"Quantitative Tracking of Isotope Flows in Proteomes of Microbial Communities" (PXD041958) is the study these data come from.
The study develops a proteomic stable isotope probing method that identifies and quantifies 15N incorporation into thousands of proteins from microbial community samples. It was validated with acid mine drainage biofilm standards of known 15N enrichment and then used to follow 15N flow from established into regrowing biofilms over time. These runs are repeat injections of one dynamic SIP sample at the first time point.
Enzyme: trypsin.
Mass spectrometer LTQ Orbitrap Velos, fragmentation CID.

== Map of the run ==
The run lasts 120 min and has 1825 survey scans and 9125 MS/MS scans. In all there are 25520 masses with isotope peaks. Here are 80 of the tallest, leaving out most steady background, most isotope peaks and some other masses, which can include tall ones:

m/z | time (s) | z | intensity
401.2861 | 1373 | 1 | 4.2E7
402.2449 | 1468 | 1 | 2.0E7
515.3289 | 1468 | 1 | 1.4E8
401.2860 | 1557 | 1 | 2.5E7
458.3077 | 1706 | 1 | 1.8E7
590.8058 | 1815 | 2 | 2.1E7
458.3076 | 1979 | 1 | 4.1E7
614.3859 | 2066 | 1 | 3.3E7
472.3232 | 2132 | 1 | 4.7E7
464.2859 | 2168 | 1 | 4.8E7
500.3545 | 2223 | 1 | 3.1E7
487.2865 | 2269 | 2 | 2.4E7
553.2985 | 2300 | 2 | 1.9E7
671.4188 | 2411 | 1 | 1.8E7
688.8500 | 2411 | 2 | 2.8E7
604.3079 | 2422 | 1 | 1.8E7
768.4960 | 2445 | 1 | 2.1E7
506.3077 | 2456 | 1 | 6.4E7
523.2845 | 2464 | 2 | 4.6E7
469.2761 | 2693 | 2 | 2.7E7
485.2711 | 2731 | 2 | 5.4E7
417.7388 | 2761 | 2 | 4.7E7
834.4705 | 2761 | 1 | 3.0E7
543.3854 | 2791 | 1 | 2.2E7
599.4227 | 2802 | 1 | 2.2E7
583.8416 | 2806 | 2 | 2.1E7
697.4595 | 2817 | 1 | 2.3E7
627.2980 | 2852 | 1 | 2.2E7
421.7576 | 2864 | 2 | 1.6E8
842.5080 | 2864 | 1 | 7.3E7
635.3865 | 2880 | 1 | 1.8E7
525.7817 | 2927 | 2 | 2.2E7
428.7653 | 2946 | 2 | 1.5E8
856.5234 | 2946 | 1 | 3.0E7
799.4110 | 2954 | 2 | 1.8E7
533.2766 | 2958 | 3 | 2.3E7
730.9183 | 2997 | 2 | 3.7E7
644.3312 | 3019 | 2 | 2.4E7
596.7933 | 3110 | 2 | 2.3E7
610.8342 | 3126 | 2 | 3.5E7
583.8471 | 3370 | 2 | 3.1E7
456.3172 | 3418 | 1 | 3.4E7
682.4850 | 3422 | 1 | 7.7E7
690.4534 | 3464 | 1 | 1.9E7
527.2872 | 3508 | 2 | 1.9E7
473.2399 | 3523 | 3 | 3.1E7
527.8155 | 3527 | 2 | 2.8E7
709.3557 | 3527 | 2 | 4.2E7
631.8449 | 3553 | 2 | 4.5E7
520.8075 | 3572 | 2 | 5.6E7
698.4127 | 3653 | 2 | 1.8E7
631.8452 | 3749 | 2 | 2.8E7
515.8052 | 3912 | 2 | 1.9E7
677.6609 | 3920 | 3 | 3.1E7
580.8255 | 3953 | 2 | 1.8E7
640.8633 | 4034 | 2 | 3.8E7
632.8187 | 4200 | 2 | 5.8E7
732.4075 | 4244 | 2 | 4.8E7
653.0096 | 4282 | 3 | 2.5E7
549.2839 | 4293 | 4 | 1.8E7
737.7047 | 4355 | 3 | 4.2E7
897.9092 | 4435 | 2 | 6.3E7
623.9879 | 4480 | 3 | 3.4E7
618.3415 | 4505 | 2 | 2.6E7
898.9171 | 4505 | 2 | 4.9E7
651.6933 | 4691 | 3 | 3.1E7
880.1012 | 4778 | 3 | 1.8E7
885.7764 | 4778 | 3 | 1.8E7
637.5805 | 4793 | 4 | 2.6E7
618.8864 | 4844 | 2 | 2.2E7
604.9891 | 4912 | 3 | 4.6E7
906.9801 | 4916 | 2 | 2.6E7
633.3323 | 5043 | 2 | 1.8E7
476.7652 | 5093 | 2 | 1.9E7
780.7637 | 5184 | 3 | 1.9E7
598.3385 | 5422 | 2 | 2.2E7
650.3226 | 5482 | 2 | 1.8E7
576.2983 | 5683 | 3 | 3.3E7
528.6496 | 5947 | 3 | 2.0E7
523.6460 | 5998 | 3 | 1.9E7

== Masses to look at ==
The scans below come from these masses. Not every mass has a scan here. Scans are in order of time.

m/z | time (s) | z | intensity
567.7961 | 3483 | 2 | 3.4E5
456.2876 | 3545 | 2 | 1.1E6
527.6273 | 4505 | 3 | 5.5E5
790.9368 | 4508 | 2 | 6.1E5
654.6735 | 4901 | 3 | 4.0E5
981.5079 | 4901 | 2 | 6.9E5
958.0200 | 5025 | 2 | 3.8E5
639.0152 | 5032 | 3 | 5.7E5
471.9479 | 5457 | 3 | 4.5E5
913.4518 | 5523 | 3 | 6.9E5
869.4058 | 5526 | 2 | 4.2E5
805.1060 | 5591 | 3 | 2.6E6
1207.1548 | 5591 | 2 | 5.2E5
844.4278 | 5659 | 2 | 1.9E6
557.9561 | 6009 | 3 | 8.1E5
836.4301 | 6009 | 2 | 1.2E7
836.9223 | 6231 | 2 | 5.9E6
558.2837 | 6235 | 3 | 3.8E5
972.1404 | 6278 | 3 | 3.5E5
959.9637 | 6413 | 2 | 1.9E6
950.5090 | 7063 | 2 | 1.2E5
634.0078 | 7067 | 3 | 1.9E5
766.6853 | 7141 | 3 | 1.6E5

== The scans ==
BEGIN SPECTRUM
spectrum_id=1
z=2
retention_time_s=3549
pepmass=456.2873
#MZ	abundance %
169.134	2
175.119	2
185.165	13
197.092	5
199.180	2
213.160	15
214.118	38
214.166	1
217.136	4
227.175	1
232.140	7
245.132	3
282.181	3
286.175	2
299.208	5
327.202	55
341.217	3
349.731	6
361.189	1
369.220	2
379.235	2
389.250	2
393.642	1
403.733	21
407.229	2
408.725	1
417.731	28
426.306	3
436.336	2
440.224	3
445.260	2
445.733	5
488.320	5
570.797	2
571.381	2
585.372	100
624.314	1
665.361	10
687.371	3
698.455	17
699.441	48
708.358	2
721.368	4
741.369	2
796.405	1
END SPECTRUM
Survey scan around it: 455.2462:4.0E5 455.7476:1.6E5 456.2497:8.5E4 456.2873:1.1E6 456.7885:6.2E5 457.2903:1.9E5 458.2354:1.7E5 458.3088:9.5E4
Possible sequences:
#1 VNIPVTIR [99%]
Annotation:
175.12 y(1)
389.25 y(3)
488.32 y(4)
585.37 y(5)
698.46 y(6)
349.73 y(6)++
214.12 b(2)
327.20 b(3)
341.22 y(6)-NH3++
197.09 b(2)-NH3
407.23 b(4)-NH3
299.21 a(3)

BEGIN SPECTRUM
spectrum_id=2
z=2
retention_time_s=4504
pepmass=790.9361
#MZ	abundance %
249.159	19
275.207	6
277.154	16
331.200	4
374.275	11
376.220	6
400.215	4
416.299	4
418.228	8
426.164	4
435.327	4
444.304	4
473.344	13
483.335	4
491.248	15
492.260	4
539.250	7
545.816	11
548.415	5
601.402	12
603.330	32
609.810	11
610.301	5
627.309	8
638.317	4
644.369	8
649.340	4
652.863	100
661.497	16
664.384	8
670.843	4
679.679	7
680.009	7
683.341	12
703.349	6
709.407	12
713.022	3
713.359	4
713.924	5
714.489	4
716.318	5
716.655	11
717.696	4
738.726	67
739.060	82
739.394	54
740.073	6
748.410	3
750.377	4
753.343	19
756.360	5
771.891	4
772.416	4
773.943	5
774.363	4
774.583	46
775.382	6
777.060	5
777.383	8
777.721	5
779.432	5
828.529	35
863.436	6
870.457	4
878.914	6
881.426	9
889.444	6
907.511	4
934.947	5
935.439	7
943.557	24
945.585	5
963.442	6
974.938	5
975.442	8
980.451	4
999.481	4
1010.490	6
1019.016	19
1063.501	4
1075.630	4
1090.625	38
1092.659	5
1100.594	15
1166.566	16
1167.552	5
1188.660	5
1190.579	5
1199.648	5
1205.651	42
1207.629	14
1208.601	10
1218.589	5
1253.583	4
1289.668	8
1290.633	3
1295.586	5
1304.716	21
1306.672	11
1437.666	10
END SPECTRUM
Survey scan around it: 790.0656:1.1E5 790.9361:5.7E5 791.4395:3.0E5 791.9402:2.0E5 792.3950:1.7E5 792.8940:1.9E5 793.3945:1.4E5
Possible sequences:
#1 YLVDFDNLQVVKK [99%]
Annotation:
275.21 y(2)
374.28 y(3)
473.34 y(4)
601.40 y(5)
714.49 y(6)
828.53 y(7)
943.56 y(8)
1090.63 y(9)
545.82 y(9)++
1205.65 y(10)
603.33 y(10)++
1304.72 y(11)
652.86 y(11)++
709.41 y(12)++
277.15 b(2)
376.22 b(3)
491.25 b(4)
638.32 b(5)
753.34 b(6)
1306.67 b(11)
963.44 b(8)-NH3
1190.58 b(10)-NH3
249.16 a(2)

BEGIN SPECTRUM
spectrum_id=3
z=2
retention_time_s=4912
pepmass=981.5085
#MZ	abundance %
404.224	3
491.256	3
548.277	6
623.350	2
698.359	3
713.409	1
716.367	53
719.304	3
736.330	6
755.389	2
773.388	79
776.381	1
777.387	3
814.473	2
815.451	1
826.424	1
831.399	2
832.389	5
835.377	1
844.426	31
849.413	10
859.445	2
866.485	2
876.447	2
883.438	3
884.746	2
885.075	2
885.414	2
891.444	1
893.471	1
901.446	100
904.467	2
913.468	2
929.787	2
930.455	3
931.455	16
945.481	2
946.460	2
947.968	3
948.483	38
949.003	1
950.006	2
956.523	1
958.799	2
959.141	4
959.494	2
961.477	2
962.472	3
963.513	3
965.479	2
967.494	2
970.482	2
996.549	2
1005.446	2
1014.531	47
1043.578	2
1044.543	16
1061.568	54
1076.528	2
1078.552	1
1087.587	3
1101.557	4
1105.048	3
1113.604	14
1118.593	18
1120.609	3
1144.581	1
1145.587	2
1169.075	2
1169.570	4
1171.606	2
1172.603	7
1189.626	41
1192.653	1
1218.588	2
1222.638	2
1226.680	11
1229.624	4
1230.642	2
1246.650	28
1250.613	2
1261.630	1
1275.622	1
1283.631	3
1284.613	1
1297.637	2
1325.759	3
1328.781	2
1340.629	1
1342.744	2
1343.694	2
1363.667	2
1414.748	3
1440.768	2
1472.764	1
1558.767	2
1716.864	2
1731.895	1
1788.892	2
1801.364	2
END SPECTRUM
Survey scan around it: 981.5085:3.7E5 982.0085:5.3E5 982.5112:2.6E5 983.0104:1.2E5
Possible sequences:
#1 MLNYDVLVIGAGPAGSSAAR [99%]
Annotation:
404.22 y(4)
491.26 y(5)
548.28 y(6)
716.37 y(8)
773.39 y(9)
844.43 y(10)
901.45 y(11)
1014.53 y(12)
1113.60 y(13)
1226.68 y(14)
1325.76 y(15)
1440.77 y(16)
859.45 y(18)++
736.33 b(6)
849.41 b(7)
948.48 b(8)
1061.57 b(9)
1118.59 b(10)
1189.63 b(11)
1246.65 b(12)
1343.69 b(13)
1414.75 b(14)
1716.86 b(18)
698.36 y(8)-H2O
826.42 y(10)-H2O
883.44 y(11)-H2O
719.30 b(6)-NH3
831.40 b(7)-H2O
832.39 b(7)-NH3
931.46 b(8)-NH3
1044.54 b(9)-NH3
1101.56 b(10)-NH3
1171.61 b(11)-H2O
1172.60 b(11)-NH3
1229.62 b(12)-NH3

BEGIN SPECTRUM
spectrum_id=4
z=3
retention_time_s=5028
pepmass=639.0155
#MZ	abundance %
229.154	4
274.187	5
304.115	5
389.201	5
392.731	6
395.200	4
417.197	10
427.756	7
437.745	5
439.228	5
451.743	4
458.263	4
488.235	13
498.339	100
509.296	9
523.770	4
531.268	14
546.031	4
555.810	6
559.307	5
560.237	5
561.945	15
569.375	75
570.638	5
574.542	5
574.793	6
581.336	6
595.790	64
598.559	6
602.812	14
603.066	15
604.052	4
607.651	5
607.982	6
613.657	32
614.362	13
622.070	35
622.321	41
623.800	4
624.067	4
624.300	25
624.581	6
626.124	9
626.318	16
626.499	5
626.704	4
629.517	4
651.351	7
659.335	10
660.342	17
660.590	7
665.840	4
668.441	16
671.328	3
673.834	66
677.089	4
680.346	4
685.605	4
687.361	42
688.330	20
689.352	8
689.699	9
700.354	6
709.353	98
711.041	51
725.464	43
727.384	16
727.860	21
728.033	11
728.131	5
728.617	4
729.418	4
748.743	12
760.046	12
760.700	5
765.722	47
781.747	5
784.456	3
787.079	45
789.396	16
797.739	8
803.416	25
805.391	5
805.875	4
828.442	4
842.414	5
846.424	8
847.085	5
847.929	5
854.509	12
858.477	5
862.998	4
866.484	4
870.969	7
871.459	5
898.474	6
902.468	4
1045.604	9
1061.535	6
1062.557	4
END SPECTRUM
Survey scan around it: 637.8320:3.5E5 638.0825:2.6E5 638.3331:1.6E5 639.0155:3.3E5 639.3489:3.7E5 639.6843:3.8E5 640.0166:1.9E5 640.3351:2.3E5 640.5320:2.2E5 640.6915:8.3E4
Possible sequences:
#1 KMEEGLPLYEGVAPLIR [99%]
Annotation:
498.34 y(4)
569.38 y(5)
668.44 y(6)
725.46 y(7)
854.51 y(8)
427.76 y(8)++
509.30 y(9)++
614.36 y(11)++
828.44 y(15)++
688.33 b(6)
898.47 b(8)
1061.54 b(9)
531.27 b(9)++
595.79 b(10)++
624.30 b(11)++
673.83 b(12)++
709.35 b(13)++
870.97 b(16)++
700.35 b(13)-H2O++
660.34 a(6)
659.34 PLYEGV internal

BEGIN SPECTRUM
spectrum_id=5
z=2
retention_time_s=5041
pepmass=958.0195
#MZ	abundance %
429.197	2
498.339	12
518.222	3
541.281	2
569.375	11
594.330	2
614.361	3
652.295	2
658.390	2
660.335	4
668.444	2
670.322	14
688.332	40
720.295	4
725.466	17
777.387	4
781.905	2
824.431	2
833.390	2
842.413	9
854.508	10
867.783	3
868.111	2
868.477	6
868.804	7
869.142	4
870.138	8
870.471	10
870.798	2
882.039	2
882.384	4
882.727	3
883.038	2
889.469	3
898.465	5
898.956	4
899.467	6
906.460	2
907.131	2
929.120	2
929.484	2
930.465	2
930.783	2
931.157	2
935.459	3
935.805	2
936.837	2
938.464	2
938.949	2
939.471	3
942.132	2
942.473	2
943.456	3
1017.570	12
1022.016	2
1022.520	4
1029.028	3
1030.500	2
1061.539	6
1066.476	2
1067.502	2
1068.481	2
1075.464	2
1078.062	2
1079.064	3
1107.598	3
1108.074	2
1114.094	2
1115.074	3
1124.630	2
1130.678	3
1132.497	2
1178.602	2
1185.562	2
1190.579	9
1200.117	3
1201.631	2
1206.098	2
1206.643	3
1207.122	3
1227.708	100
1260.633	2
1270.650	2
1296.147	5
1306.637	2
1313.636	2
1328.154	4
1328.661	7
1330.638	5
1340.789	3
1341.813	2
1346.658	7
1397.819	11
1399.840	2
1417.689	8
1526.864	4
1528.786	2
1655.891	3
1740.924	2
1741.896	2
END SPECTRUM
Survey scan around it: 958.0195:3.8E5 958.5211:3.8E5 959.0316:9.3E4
The same neutral mass as scan 4, at another charge and at about the same time. The peaks in common include that scan's b(8), b(9), y(4), y(5), y(6), y(7), y(8) and y(11)++.
Possible sequences:
#1 KMEEGLPLYEGVAPLIR [99%]
Annotation:
498.34 y(4)
569.38 y(5)
668.44 y(6)
725.47 y(7)
854.51 y(8)
1017.57 y(9)
1130.68 y(10)
1227.71 y(11)
614.36 y(11)++
1340.79 y(12)
1397.82 y(13)
1526.86 y(14)
1655.89 y(15)
518.22 b(4)
688.33 b(6)
898.47 b(8)
1061.54 b(9)
1190.58 b(10)
1346.66 b(12)
1417.69 b(13)
1740.92 b(16)
670.32 b(6)-H2O
1328.66 b(12)-H2O
660.34 a(6)
870.47 a(8)
429.20 EEGL internal

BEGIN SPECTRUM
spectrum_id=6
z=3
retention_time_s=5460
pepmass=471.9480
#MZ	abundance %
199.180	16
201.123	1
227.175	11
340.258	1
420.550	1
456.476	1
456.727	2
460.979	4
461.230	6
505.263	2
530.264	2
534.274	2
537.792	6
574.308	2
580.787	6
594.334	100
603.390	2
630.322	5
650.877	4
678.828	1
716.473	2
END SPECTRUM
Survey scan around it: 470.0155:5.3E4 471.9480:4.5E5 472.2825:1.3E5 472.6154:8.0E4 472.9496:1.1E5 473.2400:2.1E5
Possible sequences:
#1 LILSDLLEDVRK [80%]
Annotation:
537.79 y(9)++
594.33 y(10)++
650.88 y(11)++
227.18 b(2)
340.26 b(3)
199.18 a(2)
201.12 LS internal

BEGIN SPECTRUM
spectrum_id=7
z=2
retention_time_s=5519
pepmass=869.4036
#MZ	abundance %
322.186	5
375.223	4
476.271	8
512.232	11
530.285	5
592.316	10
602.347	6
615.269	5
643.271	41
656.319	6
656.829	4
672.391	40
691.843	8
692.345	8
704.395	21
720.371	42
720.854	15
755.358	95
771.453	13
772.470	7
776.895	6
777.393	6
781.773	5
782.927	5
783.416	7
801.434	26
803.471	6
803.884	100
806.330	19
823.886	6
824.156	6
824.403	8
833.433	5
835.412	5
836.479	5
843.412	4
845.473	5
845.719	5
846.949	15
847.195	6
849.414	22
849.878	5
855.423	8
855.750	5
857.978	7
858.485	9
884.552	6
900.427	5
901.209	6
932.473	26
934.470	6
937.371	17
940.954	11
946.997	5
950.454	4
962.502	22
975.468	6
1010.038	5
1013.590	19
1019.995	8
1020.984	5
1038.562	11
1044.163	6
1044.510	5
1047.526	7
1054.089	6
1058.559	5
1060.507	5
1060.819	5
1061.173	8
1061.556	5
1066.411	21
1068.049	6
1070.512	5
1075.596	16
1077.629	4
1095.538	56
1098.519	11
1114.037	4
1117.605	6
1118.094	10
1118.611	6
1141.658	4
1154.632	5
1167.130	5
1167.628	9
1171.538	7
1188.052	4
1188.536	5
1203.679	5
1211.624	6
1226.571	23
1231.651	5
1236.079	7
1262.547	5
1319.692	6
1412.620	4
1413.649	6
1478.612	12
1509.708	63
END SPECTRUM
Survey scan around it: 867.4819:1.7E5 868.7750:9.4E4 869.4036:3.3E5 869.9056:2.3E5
Possible sequences:
#1 MPPWMYMEPVTDIK [99%]
Annotation:
375.22 y(3)
476.27 y(4)
672.39 y(6)
801.43 y(7)
932.47 y(8)
1095.54 y(9)
1226.57 y(10)
1509.71 y(12)
755.36 y(12)++
803.88 y(13)++
512.23 b(4)
643.27 b(5)
806.33 b(6)
937.37 b(7)
1066.41 b(8)
1262.55 b(10)
1478.61 b(12)
783.42 y(7)-H2O

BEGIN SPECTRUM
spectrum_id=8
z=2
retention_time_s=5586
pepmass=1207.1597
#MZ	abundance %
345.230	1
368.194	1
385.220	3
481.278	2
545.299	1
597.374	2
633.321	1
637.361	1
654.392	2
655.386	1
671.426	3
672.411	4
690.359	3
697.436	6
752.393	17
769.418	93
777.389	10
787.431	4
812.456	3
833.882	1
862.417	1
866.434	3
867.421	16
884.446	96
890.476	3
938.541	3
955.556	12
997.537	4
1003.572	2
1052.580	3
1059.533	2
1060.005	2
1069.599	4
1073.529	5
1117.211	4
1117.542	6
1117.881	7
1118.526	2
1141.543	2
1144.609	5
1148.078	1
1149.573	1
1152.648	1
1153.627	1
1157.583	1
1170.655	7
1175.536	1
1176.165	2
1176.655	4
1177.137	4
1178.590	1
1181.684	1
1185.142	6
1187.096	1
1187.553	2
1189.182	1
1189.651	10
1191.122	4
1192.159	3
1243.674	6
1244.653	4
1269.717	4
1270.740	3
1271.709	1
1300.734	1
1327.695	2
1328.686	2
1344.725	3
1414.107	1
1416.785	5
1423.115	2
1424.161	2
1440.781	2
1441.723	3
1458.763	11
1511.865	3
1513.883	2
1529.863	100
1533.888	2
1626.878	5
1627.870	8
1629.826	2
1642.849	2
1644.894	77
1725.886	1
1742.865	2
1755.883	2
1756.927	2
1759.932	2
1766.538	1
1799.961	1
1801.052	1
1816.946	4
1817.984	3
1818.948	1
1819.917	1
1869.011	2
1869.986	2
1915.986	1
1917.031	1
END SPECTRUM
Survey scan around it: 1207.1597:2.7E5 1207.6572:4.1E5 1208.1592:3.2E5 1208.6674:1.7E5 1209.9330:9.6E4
Possible sequences:
#1 RVQ[Deamidated]LVGDDLFVTNPSILAEGIR [95%]
Annotation:
345.23 y(3)
545.30 y(5)
955.56 y(9)
1069.60 y(10)
1170.66 y(11)
1269.72 y(12)
1416.79 y(13)
1529.86 y(14)
1644.89 y(15)
1759.93 y(16)
1816.95 y(17)
1915.99 y(18)
385.22 b(3)
597.37 b(5)
654.39 b(6)
769.42 b(7)
884.45 b(8)
997.54 b(9)
1144.61 b(10)
1243.67 b(11)
1344.73 b(12)
1458.76 b(13)
1642.85 b(15)
1869.01 b(17)
938.54 y(9)-NH3
1052.58 y(10)-NH3
1152.65 y(11)-H2O
1153.63 y(11)-NH3
1511.87 y(14)-H2O
1626.88 y(15)-H2O
1627.87 y(15)-NH3
368.19 b(3)-NH3
481.28 b(4)-NH3
637.36 b(6)-NH3
752.39 b(7)-NH3
866.43 b(8)-H2O
867.42 b(8)-NH3
1327.70 b(12)-NH3
1441.72 b(13)-NH3

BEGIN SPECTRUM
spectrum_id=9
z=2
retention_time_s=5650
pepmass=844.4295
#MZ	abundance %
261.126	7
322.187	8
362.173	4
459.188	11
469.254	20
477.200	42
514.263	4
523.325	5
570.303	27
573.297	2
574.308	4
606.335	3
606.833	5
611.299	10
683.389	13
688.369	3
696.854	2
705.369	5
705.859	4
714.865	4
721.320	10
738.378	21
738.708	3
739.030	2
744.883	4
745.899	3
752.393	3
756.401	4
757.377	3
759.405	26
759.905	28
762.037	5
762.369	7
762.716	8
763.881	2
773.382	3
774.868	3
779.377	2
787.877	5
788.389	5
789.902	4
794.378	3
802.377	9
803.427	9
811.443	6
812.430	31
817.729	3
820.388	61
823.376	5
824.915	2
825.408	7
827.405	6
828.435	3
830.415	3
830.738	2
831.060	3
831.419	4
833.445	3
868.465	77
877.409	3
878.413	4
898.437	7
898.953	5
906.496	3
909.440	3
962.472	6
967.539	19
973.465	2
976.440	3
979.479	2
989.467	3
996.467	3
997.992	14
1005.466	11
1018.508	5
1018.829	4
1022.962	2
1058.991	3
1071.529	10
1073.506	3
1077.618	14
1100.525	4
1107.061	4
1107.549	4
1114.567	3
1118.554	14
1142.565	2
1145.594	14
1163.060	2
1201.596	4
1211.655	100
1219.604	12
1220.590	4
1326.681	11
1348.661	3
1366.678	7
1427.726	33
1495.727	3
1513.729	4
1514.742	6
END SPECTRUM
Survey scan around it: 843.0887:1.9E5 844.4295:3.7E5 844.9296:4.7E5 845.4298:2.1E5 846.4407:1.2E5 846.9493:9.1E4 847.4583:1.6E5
Possible sequences:
#1 IM[Oxidation]TDPFVGQLTFFR [99%]
Annotation:
322.19 y(2)
469.25 y(3)
570.30 y(4)
683.39 y(5)
811.44 y(6)
868.47 y(7)
967.54 y(8)
1211.66 y(10)
606.34 y(10)++
1326.68 y(11)
1427.73 y(12)
787.88 y(13)++
261.13 b(2)
362.17 b(3)
477.20 b(4)
721.32 b(6)
820.39 b(7)
877.41 b(8)
1005.47 b(9)
1118.55 b(10)
1219.60 b(11)
1366.68 b(12)
1513.73 b(13)
705.37 y(12)-H2O++
705.86 y(12)-NH3++
779.38 y(13)-NH3++
459.19 b(4)-H2O
802.38 b(7)-H2O
1201.60 b(11)-H2O
1348.66 b(12)-H2O
1495.73 b(13)-H2O
812.43 parent-CH4SO++
1514.74 b(13) isotope

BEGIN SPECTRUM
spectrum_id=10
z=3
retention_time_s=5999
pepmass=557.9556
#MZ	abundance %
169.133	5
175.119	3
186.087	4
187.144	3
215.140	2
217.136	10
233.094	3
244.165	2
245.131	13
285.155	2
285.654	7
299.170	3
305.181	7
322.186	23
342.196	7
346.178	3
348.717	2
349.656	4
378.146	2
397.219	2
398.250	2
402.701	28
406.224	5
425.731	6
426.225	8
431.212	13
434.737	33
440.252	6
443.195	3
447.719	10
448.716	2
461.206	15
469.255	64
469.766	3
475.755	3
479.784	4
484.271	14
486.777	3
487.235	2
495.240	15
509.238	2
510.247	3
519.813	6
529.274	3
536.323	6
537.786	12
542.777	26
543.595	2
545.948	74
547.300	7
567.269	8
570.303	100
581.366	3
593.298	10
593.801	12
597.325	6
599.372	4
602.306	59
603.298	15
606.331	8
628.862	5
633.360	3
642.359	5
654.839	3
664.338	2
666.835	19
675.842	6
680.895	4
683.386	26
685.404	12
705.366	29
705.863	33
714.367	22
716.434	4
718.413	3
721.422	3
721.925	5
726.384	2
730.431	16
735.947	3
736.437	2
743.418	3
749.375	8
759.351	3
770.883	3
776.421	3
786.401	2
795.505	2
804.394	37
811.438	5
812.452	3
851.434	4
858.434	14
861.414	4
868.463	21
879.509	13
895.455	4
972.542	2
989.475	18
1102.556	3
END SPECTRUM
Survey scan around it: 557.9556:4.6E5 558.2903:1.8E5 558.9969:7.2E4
Against scan 9, this peptide measures about 16.00 Da lighter. Shared peaks include that scan's y(2), y(3), y(4), y(5), y(6), y(7) and y(10)++. Shifted by that mass: that scan's b(2) to 245.13, b(3) to 346.18, b(4) to 461.21, b(7) to 804.39, b(8) to 861.41.
Possible sequences:
#1 IMTDPFVGQLTFFR [99%]
Annotation:
175.12 y(1)
322.19 y(2)
469.26 y(3)
570.30 y(4)
285.65 y(4)++
683.39 y(5)
342.20 y(5)++
811.44 y(6)
406.22 y(6)++
868.46 y(7)
434.74 y(7)++
484.27 y(8)++
606.33 y(10)++
714.37 y(12)++
245.13 b(2)
346.18 b(3)
461.21 b(4)
804.39 b(7)
861.41 b(8)
989.48 b(9)
1102.56 b(10)
397.22 y(6)-H2O++
851.43 y(7)-NH3
425.73 y(7)-H2O++
426.23 y(7)-NH3++
475.76 y(8)-NH3++
597.33 y(10)-H2O++
654.84 y(11)-H2O++
705.37 y(12)-H2O++
770.88 y(13)-H2O++
443.20 b(4)-H2O
217.14 a(2)
186.09 GQ internal
187.14 LT-CO internal
215.14 LT internal
233.09 MT internal
285.16 VGQ internal
299.17 GQL internal
529.27 PFVGQ internal
642.36 PFVGQL internal
705.86 y(12)-H2O++ isotope

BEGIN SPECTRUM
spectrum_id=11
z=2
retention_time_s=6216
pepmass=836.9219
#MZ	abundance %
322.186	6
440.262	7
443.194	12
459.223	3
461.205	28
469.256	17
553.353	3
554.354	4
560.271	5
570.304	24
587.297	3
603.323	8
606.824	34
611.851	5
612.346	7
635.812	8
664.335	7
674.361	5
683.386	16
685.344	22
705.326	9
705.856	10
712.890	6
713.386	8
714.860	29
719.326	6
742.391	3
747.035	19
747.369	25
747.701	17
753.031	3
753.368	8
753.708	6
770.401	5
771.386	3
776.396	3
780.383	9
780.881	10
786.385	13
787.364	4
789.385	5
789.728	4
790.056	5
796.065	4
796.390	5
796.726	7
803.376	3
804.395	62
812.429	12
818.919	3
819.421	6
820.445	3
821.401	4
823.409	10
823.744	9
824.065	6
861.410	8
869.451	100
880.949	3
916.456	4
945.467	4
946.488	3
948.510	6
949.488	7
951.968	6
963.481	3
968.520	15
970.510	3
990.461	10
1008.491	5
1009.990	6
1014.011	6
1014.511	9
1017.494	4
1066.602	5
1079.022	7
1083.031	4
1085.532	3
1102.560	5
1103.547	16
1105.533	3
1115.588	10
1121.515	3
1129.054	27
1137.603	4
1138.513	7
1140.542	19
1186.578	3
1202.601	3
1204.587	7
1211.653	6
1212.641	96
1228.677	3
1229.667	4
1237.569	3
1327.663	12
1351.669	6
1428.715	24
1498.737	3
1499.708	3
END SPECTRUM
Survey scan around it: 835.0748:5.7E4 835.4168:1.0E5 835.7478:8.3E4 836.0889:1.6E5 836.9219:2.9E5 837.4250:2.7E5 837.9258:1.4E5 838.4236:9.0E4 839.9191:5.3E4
Against scan 10, this peptide measures about 0.98 Da heavier. The peaks in common include scan 10's b(4), b(7), b(8), y(2), y(3), y(4) and y(5). Moved by the same mass, divided by the ion's charge: scan 10's b(9) to 990.46, b(10) to 1103.55, y(6) to 812.43, y(7) to 869.45, y(10)++ to 606.82.
Possible sequences:
#1 IMTDPFVGQ[Deamidated]LTFFR [99%]
Annotation:
322.19 y(2)
469.26 y(3)
570.30 y(4)
683.39 y(5)
812.43 y(6)
869.45 y(7)
968.52 y(8)
1115.59 y(9)
1212.64 y(10)
606.82 y(10)++
1327.66 y(11)
664.34 y(11)++
1428.72 y(12)
714.86 y(12)++
780.38 y(13)++
461.21 b(4)
705.33 b(6)
804.40 b(7)
861.41 b(8)
990.46 b(9)
1103.55 b(10)
1204.59 b(11)
1351.67 b(12)
1498.74 b(13)
705.86 y(12)-H2O++
443.19 b(4)-H2O
786.39 b(7)-H2O
1085.53 b(10)-H2O
1186.58 b(11)-H2O
776.40 a(7)
459.22 DPFV internal
780.88 y(13)++ isotope

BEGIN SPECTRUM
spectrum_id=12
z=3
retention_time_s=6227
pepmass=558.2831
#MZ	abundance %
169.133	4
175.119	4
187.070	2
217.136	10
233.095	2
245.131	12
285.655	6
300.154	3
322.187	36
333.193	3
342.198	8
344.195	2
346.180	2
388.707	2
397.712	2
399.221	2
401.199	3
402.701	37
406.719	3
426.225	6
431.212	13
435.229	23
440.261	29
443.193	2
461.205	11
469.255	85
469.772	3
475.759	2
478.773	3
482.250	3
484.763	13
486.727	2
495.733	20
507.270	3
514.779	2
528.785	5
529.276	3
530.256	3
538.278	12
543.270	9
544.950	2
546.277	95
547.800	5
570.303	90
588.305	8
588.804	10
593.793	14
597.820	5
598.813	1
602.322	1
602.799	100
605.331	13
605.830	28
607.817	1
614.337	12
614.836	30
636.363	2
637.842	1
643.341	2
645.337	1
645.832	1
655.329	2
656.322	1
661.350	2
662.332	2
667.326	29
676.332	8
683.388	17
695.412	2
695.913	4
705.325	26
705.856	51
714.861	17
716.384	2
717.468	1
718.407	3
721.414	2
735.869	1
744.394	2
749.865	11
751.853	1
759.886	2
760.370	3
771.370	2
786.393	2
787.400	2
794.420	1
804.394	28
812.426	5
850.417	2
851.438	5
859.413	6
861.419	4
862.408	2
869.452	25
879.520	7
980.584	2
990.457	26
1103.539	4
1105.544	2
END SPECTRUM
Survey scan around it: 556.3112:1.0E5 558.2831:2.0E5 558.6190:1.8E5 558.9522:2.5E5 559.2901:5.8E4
Same neutral mass as scan 11, in a different charge state and at about the same time. Shared peaks include that scan's b(10), y(2), y(3), y(4), y(5), y(6), y(7) and y(12)++.
Possible sequences:
#1 IMTDPFVGQ[Deamidated]LTFFR [99%]
Annotation:
175.12 y(1)
322.19 y(2)
469.26 y(3)
570.30 y(4)
285.66 y(4)++
683.39 y(5)
342.20 y(5)++
812.43 y(6)
406.72 y(6)++
869.45 y(7)
435.23 y(7)++
484.76 y(8)++
714.86 y(12)++
245.13 b(2)
346.18 b(3)
461.21 b(4)
705.33 b(6)
804.39 b(7)
861.42 b(8)
990.46 b(9)
1103.54 b(10)
333.19 y(5)-H2O++
794.42 y(6)-H2O
397.71 y(6)-H2O++
851.44 y(7)-H2O
426.23 y(7)-H2O++
475.76 y(8)-H2O++
597.82 y(10)-H2O++
655.33 y(11)-H2O++
705.86 y(12)-H2O++
771.37 y(13)-H2O++
443.19 b(4)-H2O
217.14 a(2)
187.07 GQ[Deamidated] internal
233.10 MT internal
300.15 GQ[Deamidated]L internal
344.20 PFV internal
399.22 VGQ[Deamidated]L internal
401.20 GQ[Deamidated]LT internal
530.26 PFVGQ[Deamidated] internal
643.34 PFVGQ[Deamidated]L internal

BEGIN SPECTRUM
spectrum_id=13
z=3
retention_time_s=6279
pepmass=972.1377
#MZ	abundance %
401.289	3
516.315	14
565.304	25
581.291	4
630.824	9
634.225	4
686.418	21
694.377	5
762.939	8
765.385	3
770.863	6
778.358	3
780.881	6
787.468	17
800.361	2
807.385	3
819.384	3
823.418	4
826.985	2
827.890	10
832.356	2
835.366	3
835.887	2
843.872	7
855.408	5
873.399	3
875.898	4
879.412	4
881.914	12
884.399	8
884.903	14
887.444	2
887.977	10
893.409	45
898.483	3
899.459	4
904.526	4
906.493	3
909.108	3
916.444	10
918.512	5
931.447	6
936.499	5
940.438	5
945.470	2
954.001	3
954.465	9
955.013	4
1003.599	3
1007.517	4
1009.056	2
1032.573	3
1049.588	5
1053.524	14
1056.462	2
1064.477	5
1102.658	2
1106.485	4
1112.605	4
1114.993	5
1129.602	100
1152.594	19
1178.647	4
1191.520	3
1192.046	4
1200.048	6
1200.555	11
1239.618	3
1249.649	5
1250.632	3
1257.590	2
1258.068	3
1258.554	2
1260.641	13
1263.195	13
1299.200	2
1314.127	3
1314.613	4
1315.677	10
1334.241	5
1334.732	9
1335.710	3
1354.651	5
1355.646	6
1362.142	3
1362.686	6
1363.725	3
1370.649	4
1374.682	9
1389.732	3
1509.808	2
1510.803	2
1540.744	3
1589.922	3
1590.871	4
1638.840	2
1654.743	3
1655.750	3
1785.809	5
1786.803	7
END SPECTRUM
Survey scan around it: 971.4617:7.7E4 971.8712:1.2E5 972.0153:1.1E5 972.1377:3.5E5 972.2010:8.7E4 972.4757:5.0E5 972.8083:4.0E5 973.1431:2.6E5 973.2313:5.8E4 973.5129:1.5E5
Possible sequences:
#1 LSSEKFDFVVSDWNMPNMTGIDLLR [99%]
Annotation:
401.29 y(3)
516.32 y(4)
686.42 y(6)
787.47 y(7)
918.51 y(8)
1129.60 y(10)
565.30 y(10)++
1260.64 y(11)
630.82 y(11)++
1374.68 y(12)
780.88 y(13)++
881.91 y(15)++
931.45 y(16)++
807.39 b(7)
954.47 b(8)
1053.52 b(9)
1152.59 b(10)
1239.62 b(11)
1354.65 b(12)
1540.74 b(13)
770.86 b(13)++
827.89 b(14)++
1785.81 b(15)
893.41 b(15)++
1064.48 b(18)++
1114.99 b(19)++
1200.05 b(21)++
1314.13 b(23)++
1370.65 b(24)++
873.40 y(15)-NH3++
819.38 b(14)-NH3++
884.40 b(15)-H2O++
884.90 b(15)-NH3++
1106.49 b(19)-NH3++
1362.14 b(24)-NH3++
1200.56 b(21)++ isotope
1355.65 b(12) isotope
1786.80 b(15) isotope

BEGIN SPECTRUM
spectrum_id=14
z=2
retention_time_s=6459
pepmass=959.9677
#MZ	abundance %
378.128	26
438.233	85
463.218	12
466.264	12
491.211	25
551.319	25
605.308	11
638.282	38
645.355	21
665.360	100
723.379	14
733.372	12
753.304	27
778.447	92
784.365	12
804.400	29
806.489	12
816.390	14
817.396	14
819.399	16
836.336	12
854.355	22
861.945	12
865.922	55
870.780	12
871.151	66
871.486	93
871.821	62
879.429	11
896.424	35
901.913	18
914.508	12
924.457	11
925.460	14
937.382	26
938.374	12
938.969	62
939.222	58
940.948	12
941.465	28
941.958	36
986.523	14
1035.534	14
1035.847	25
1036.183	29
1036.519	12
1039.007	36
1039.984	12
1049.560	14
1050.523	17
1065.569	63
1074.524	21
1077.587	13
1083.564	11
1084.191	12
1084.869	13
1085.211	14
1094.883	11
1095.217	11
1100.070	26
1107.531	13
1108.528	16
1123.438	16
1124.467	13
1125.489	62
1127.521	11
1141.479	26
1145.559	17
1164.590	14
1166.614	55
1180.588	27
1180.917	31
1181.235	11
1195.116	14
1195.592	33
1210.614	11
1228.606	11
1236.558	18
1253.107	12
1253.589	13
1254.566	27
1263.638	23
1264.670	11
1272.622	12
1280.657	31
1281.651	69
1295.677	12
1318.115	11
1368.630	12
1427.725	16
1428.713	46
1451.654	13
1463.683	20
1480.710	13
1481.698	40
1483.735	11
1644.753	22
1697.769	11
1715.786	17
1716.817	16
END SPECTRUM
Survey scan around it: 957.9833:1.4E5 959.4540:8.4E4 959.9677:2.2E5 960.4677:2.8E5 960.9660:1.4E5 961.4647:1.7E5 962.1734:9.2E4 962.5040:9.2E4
Possible sequences:
#1 FN[Deamidated]DLFN[Deamidated]TTWLNIYAGK [95%]
Annotation:
438.23 y(4)
551.32 y(5)
665.36 y(6)
778.45 y(7)
1065.57 y(9)
1166.61 y(10)
1281.65 y(11)
1428.71 y(12)
378.13 b(3)
491.21 b(4)
638.28 b(5)
753.30 b(6)
854.36 b(7)
1141.48 b(9)
1254.57 b(10)
1481.70 b(12)
1644.75 b(13)
1715.79 b(14)
1263.64 y(11)-H2O
836.34 b(7)-H2O
937.38 b(8)-H2O
938.37 b(8)-NH3
1124.47 b(9)-NH3
1236.56 b(10)-H2O
1463.68 b(12)-H2O
1697.77 b(14)-H2O
463.22 a(4)

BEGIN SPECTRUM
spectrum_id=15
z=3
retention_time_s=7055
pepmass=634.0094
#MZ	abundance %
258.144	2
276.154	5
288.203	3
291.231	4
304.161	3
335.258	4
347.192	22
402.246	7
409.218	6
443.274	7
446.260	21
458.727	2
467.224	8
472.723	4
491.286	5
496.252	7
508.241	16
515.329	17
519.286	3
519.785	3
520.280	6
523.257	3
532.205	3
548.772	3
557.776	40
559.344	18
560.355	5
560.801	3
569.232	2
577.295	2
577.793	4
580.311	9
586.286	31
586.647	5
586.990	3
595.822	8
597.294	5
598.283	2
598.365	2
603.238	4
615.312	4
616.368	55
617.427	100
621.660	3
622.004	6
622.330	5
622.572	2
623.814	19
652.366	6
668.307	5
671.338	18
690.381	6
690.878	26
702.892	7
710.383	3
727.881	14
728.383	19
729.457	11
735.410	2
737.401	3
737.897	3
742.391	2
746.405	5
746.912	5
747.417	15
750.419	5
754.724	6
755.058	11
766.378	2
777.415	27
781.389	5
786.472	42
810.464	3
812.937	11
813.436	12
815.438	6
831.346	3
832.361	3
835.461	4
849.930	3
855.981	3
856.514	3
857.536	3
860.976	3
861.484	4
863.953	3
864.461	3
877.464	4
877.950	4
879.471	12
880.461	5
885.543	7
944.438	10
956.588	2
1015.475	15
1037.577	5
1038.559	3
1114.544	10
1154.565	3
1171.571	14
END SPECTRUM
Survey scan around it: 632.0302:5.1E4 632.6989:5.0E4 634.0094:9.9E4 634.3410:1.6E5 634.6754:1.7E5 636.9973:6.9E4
Possible sequences:
#1 AAEEMADLLAVGLGLVAEK [99%]
Annotation:
276.15 y(2)
347.19 y(3)
446.26 y(4)
559.34 y(5)
616.37 y(6)
729.46 y(7)
786.47 y(8)
885.54 y(9)
443.27 y(9)++
956.59 y(10)
750.42 y(15)++
879.47 y(17)++
586.65 y(17)+++
532.21 b(5)
603.24 b(6)
831.35 b(8)
944.44 b(9)
1015.48 b(10)
1114.54 b(11)
1171.57 b(12)
258.14 y(2)-H2O
598.37 y(6)-H2O

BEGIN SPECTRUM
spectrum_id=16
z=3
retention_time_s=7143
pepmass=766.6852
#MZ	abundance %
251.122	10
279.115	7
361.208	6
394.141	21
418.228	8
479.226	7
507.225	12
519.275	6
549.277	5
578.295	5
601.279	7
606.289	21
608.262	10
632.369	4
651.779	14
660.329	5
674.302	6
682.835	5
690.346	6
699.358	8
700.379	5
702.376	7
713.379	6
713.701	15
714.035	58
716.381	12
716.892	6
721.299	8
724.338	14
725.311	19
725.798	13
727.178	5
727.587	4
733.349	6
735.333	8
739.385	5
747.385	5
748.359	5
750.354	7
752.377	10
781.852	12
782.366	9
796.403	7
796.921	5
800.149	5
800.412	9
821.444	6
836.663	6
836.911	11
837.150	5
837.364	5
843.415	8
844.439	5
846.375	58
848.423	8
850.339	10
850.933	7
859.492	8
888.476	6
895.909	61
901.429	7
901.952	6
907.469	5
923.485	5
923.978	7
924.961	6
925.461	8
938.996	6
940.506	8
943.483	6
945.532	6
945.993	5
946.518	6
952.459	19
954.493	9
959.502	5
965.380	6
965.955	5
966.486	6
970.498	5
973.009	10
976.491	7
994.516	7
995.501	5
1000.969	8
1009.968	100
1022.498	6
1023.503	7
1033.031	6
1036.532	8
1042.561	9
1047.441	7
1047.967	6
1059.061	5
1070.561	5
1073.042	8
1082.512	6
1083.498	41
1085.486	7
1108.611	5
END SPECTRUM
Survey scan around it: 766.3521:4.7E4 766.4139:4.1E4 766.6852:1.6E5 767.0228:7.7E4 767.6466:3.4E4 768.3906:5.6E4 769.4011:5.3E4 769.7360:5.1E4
Possible sequences:
#1 MFDLVEIFSHLDEDDWTGK as its M+1 isotope [99%]
Annotation:
721.30 y(6)
850.34 y(7)
965.38 y(8)
608.26 y(10)++
651.78 y(11)++
725.31 y(12)++
781.85 y(13)++
895.91 y(15)++
952.46 y(16)++
1009.97 y(17)++
1083.50 y(18)++
279.12 b(2)
394.14 b(3)
507.23 b(4)
606.29 b(5)
735.33 b(6)
848.42 b(7)
995.50 b(8)
1082.51 b(9)
724.34 b(12)++
846.38 b(14)++
1047.44 b(17)++
1000.97 y(17)-H2O++
601.28 b(10)-H2O++
837.36 b(14)-H2O++
251.12 a(2)
479.23 a(4)
578.30 a(5)

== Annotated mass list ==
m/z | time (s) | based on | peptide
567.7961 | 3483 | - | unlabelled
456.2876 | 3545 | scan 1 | VNIPVTIR
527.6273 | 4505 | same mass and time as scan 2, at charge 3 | YLVDFDNLQVVKK
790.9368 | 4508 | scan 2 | YLVDFDNLQVVKK
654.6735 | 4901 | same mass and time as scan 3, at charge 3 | MLNYDVLVIGAGPAGSSAAR
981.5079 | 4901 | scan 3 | MLNYDVLVIGAGPAGSSAAR
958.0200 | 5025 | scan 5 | KMEEGLPLYEGVAPLIR
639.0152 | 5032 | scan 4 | KMEEGLPLYEGVAPLIR
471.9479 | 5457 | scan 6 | LILSDLLEDVRK (uncertain)
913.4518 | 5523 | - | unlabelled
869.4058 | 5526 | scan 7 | MPPWMYMEPVTDIK
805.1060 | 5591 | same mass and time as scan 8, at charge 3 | RVQ[Deamidated]LVGDDLFVTNPSILAEGIR
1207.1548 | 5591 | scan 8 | RVQ[Deamidated]LVGDDLFVTNPSILAEGIR
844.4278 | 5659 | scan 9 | IM[Oxidation]TDPFVGQLTFFR
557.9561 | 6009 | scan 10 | IMTDPFVGQLTFFR
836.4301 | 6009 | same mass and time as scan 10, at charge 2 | IMTDPFVGQLTFFR
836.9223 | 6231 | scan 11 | IMTDPFVGQ[Deamidated]LTFFR
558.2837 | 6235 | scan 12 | IMTDPFVGQ[Deamidated]LTFFR
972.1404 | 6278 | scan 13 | LSSEKFDFVVSDWNMPNMTGIDLLR
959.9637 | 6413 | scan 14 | FN[Deamidated]DLFN[Deamidated]TTWLNIYAGK
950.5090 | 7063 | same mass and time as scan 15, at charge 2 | AAEEMADLLAVGLGLVAEK
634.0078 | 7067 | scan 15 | AAEEMADLLAVGLGLVAEK
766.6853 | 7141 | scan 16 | MFDLVEIFSHLDEDDWTGK as its M+1 isotope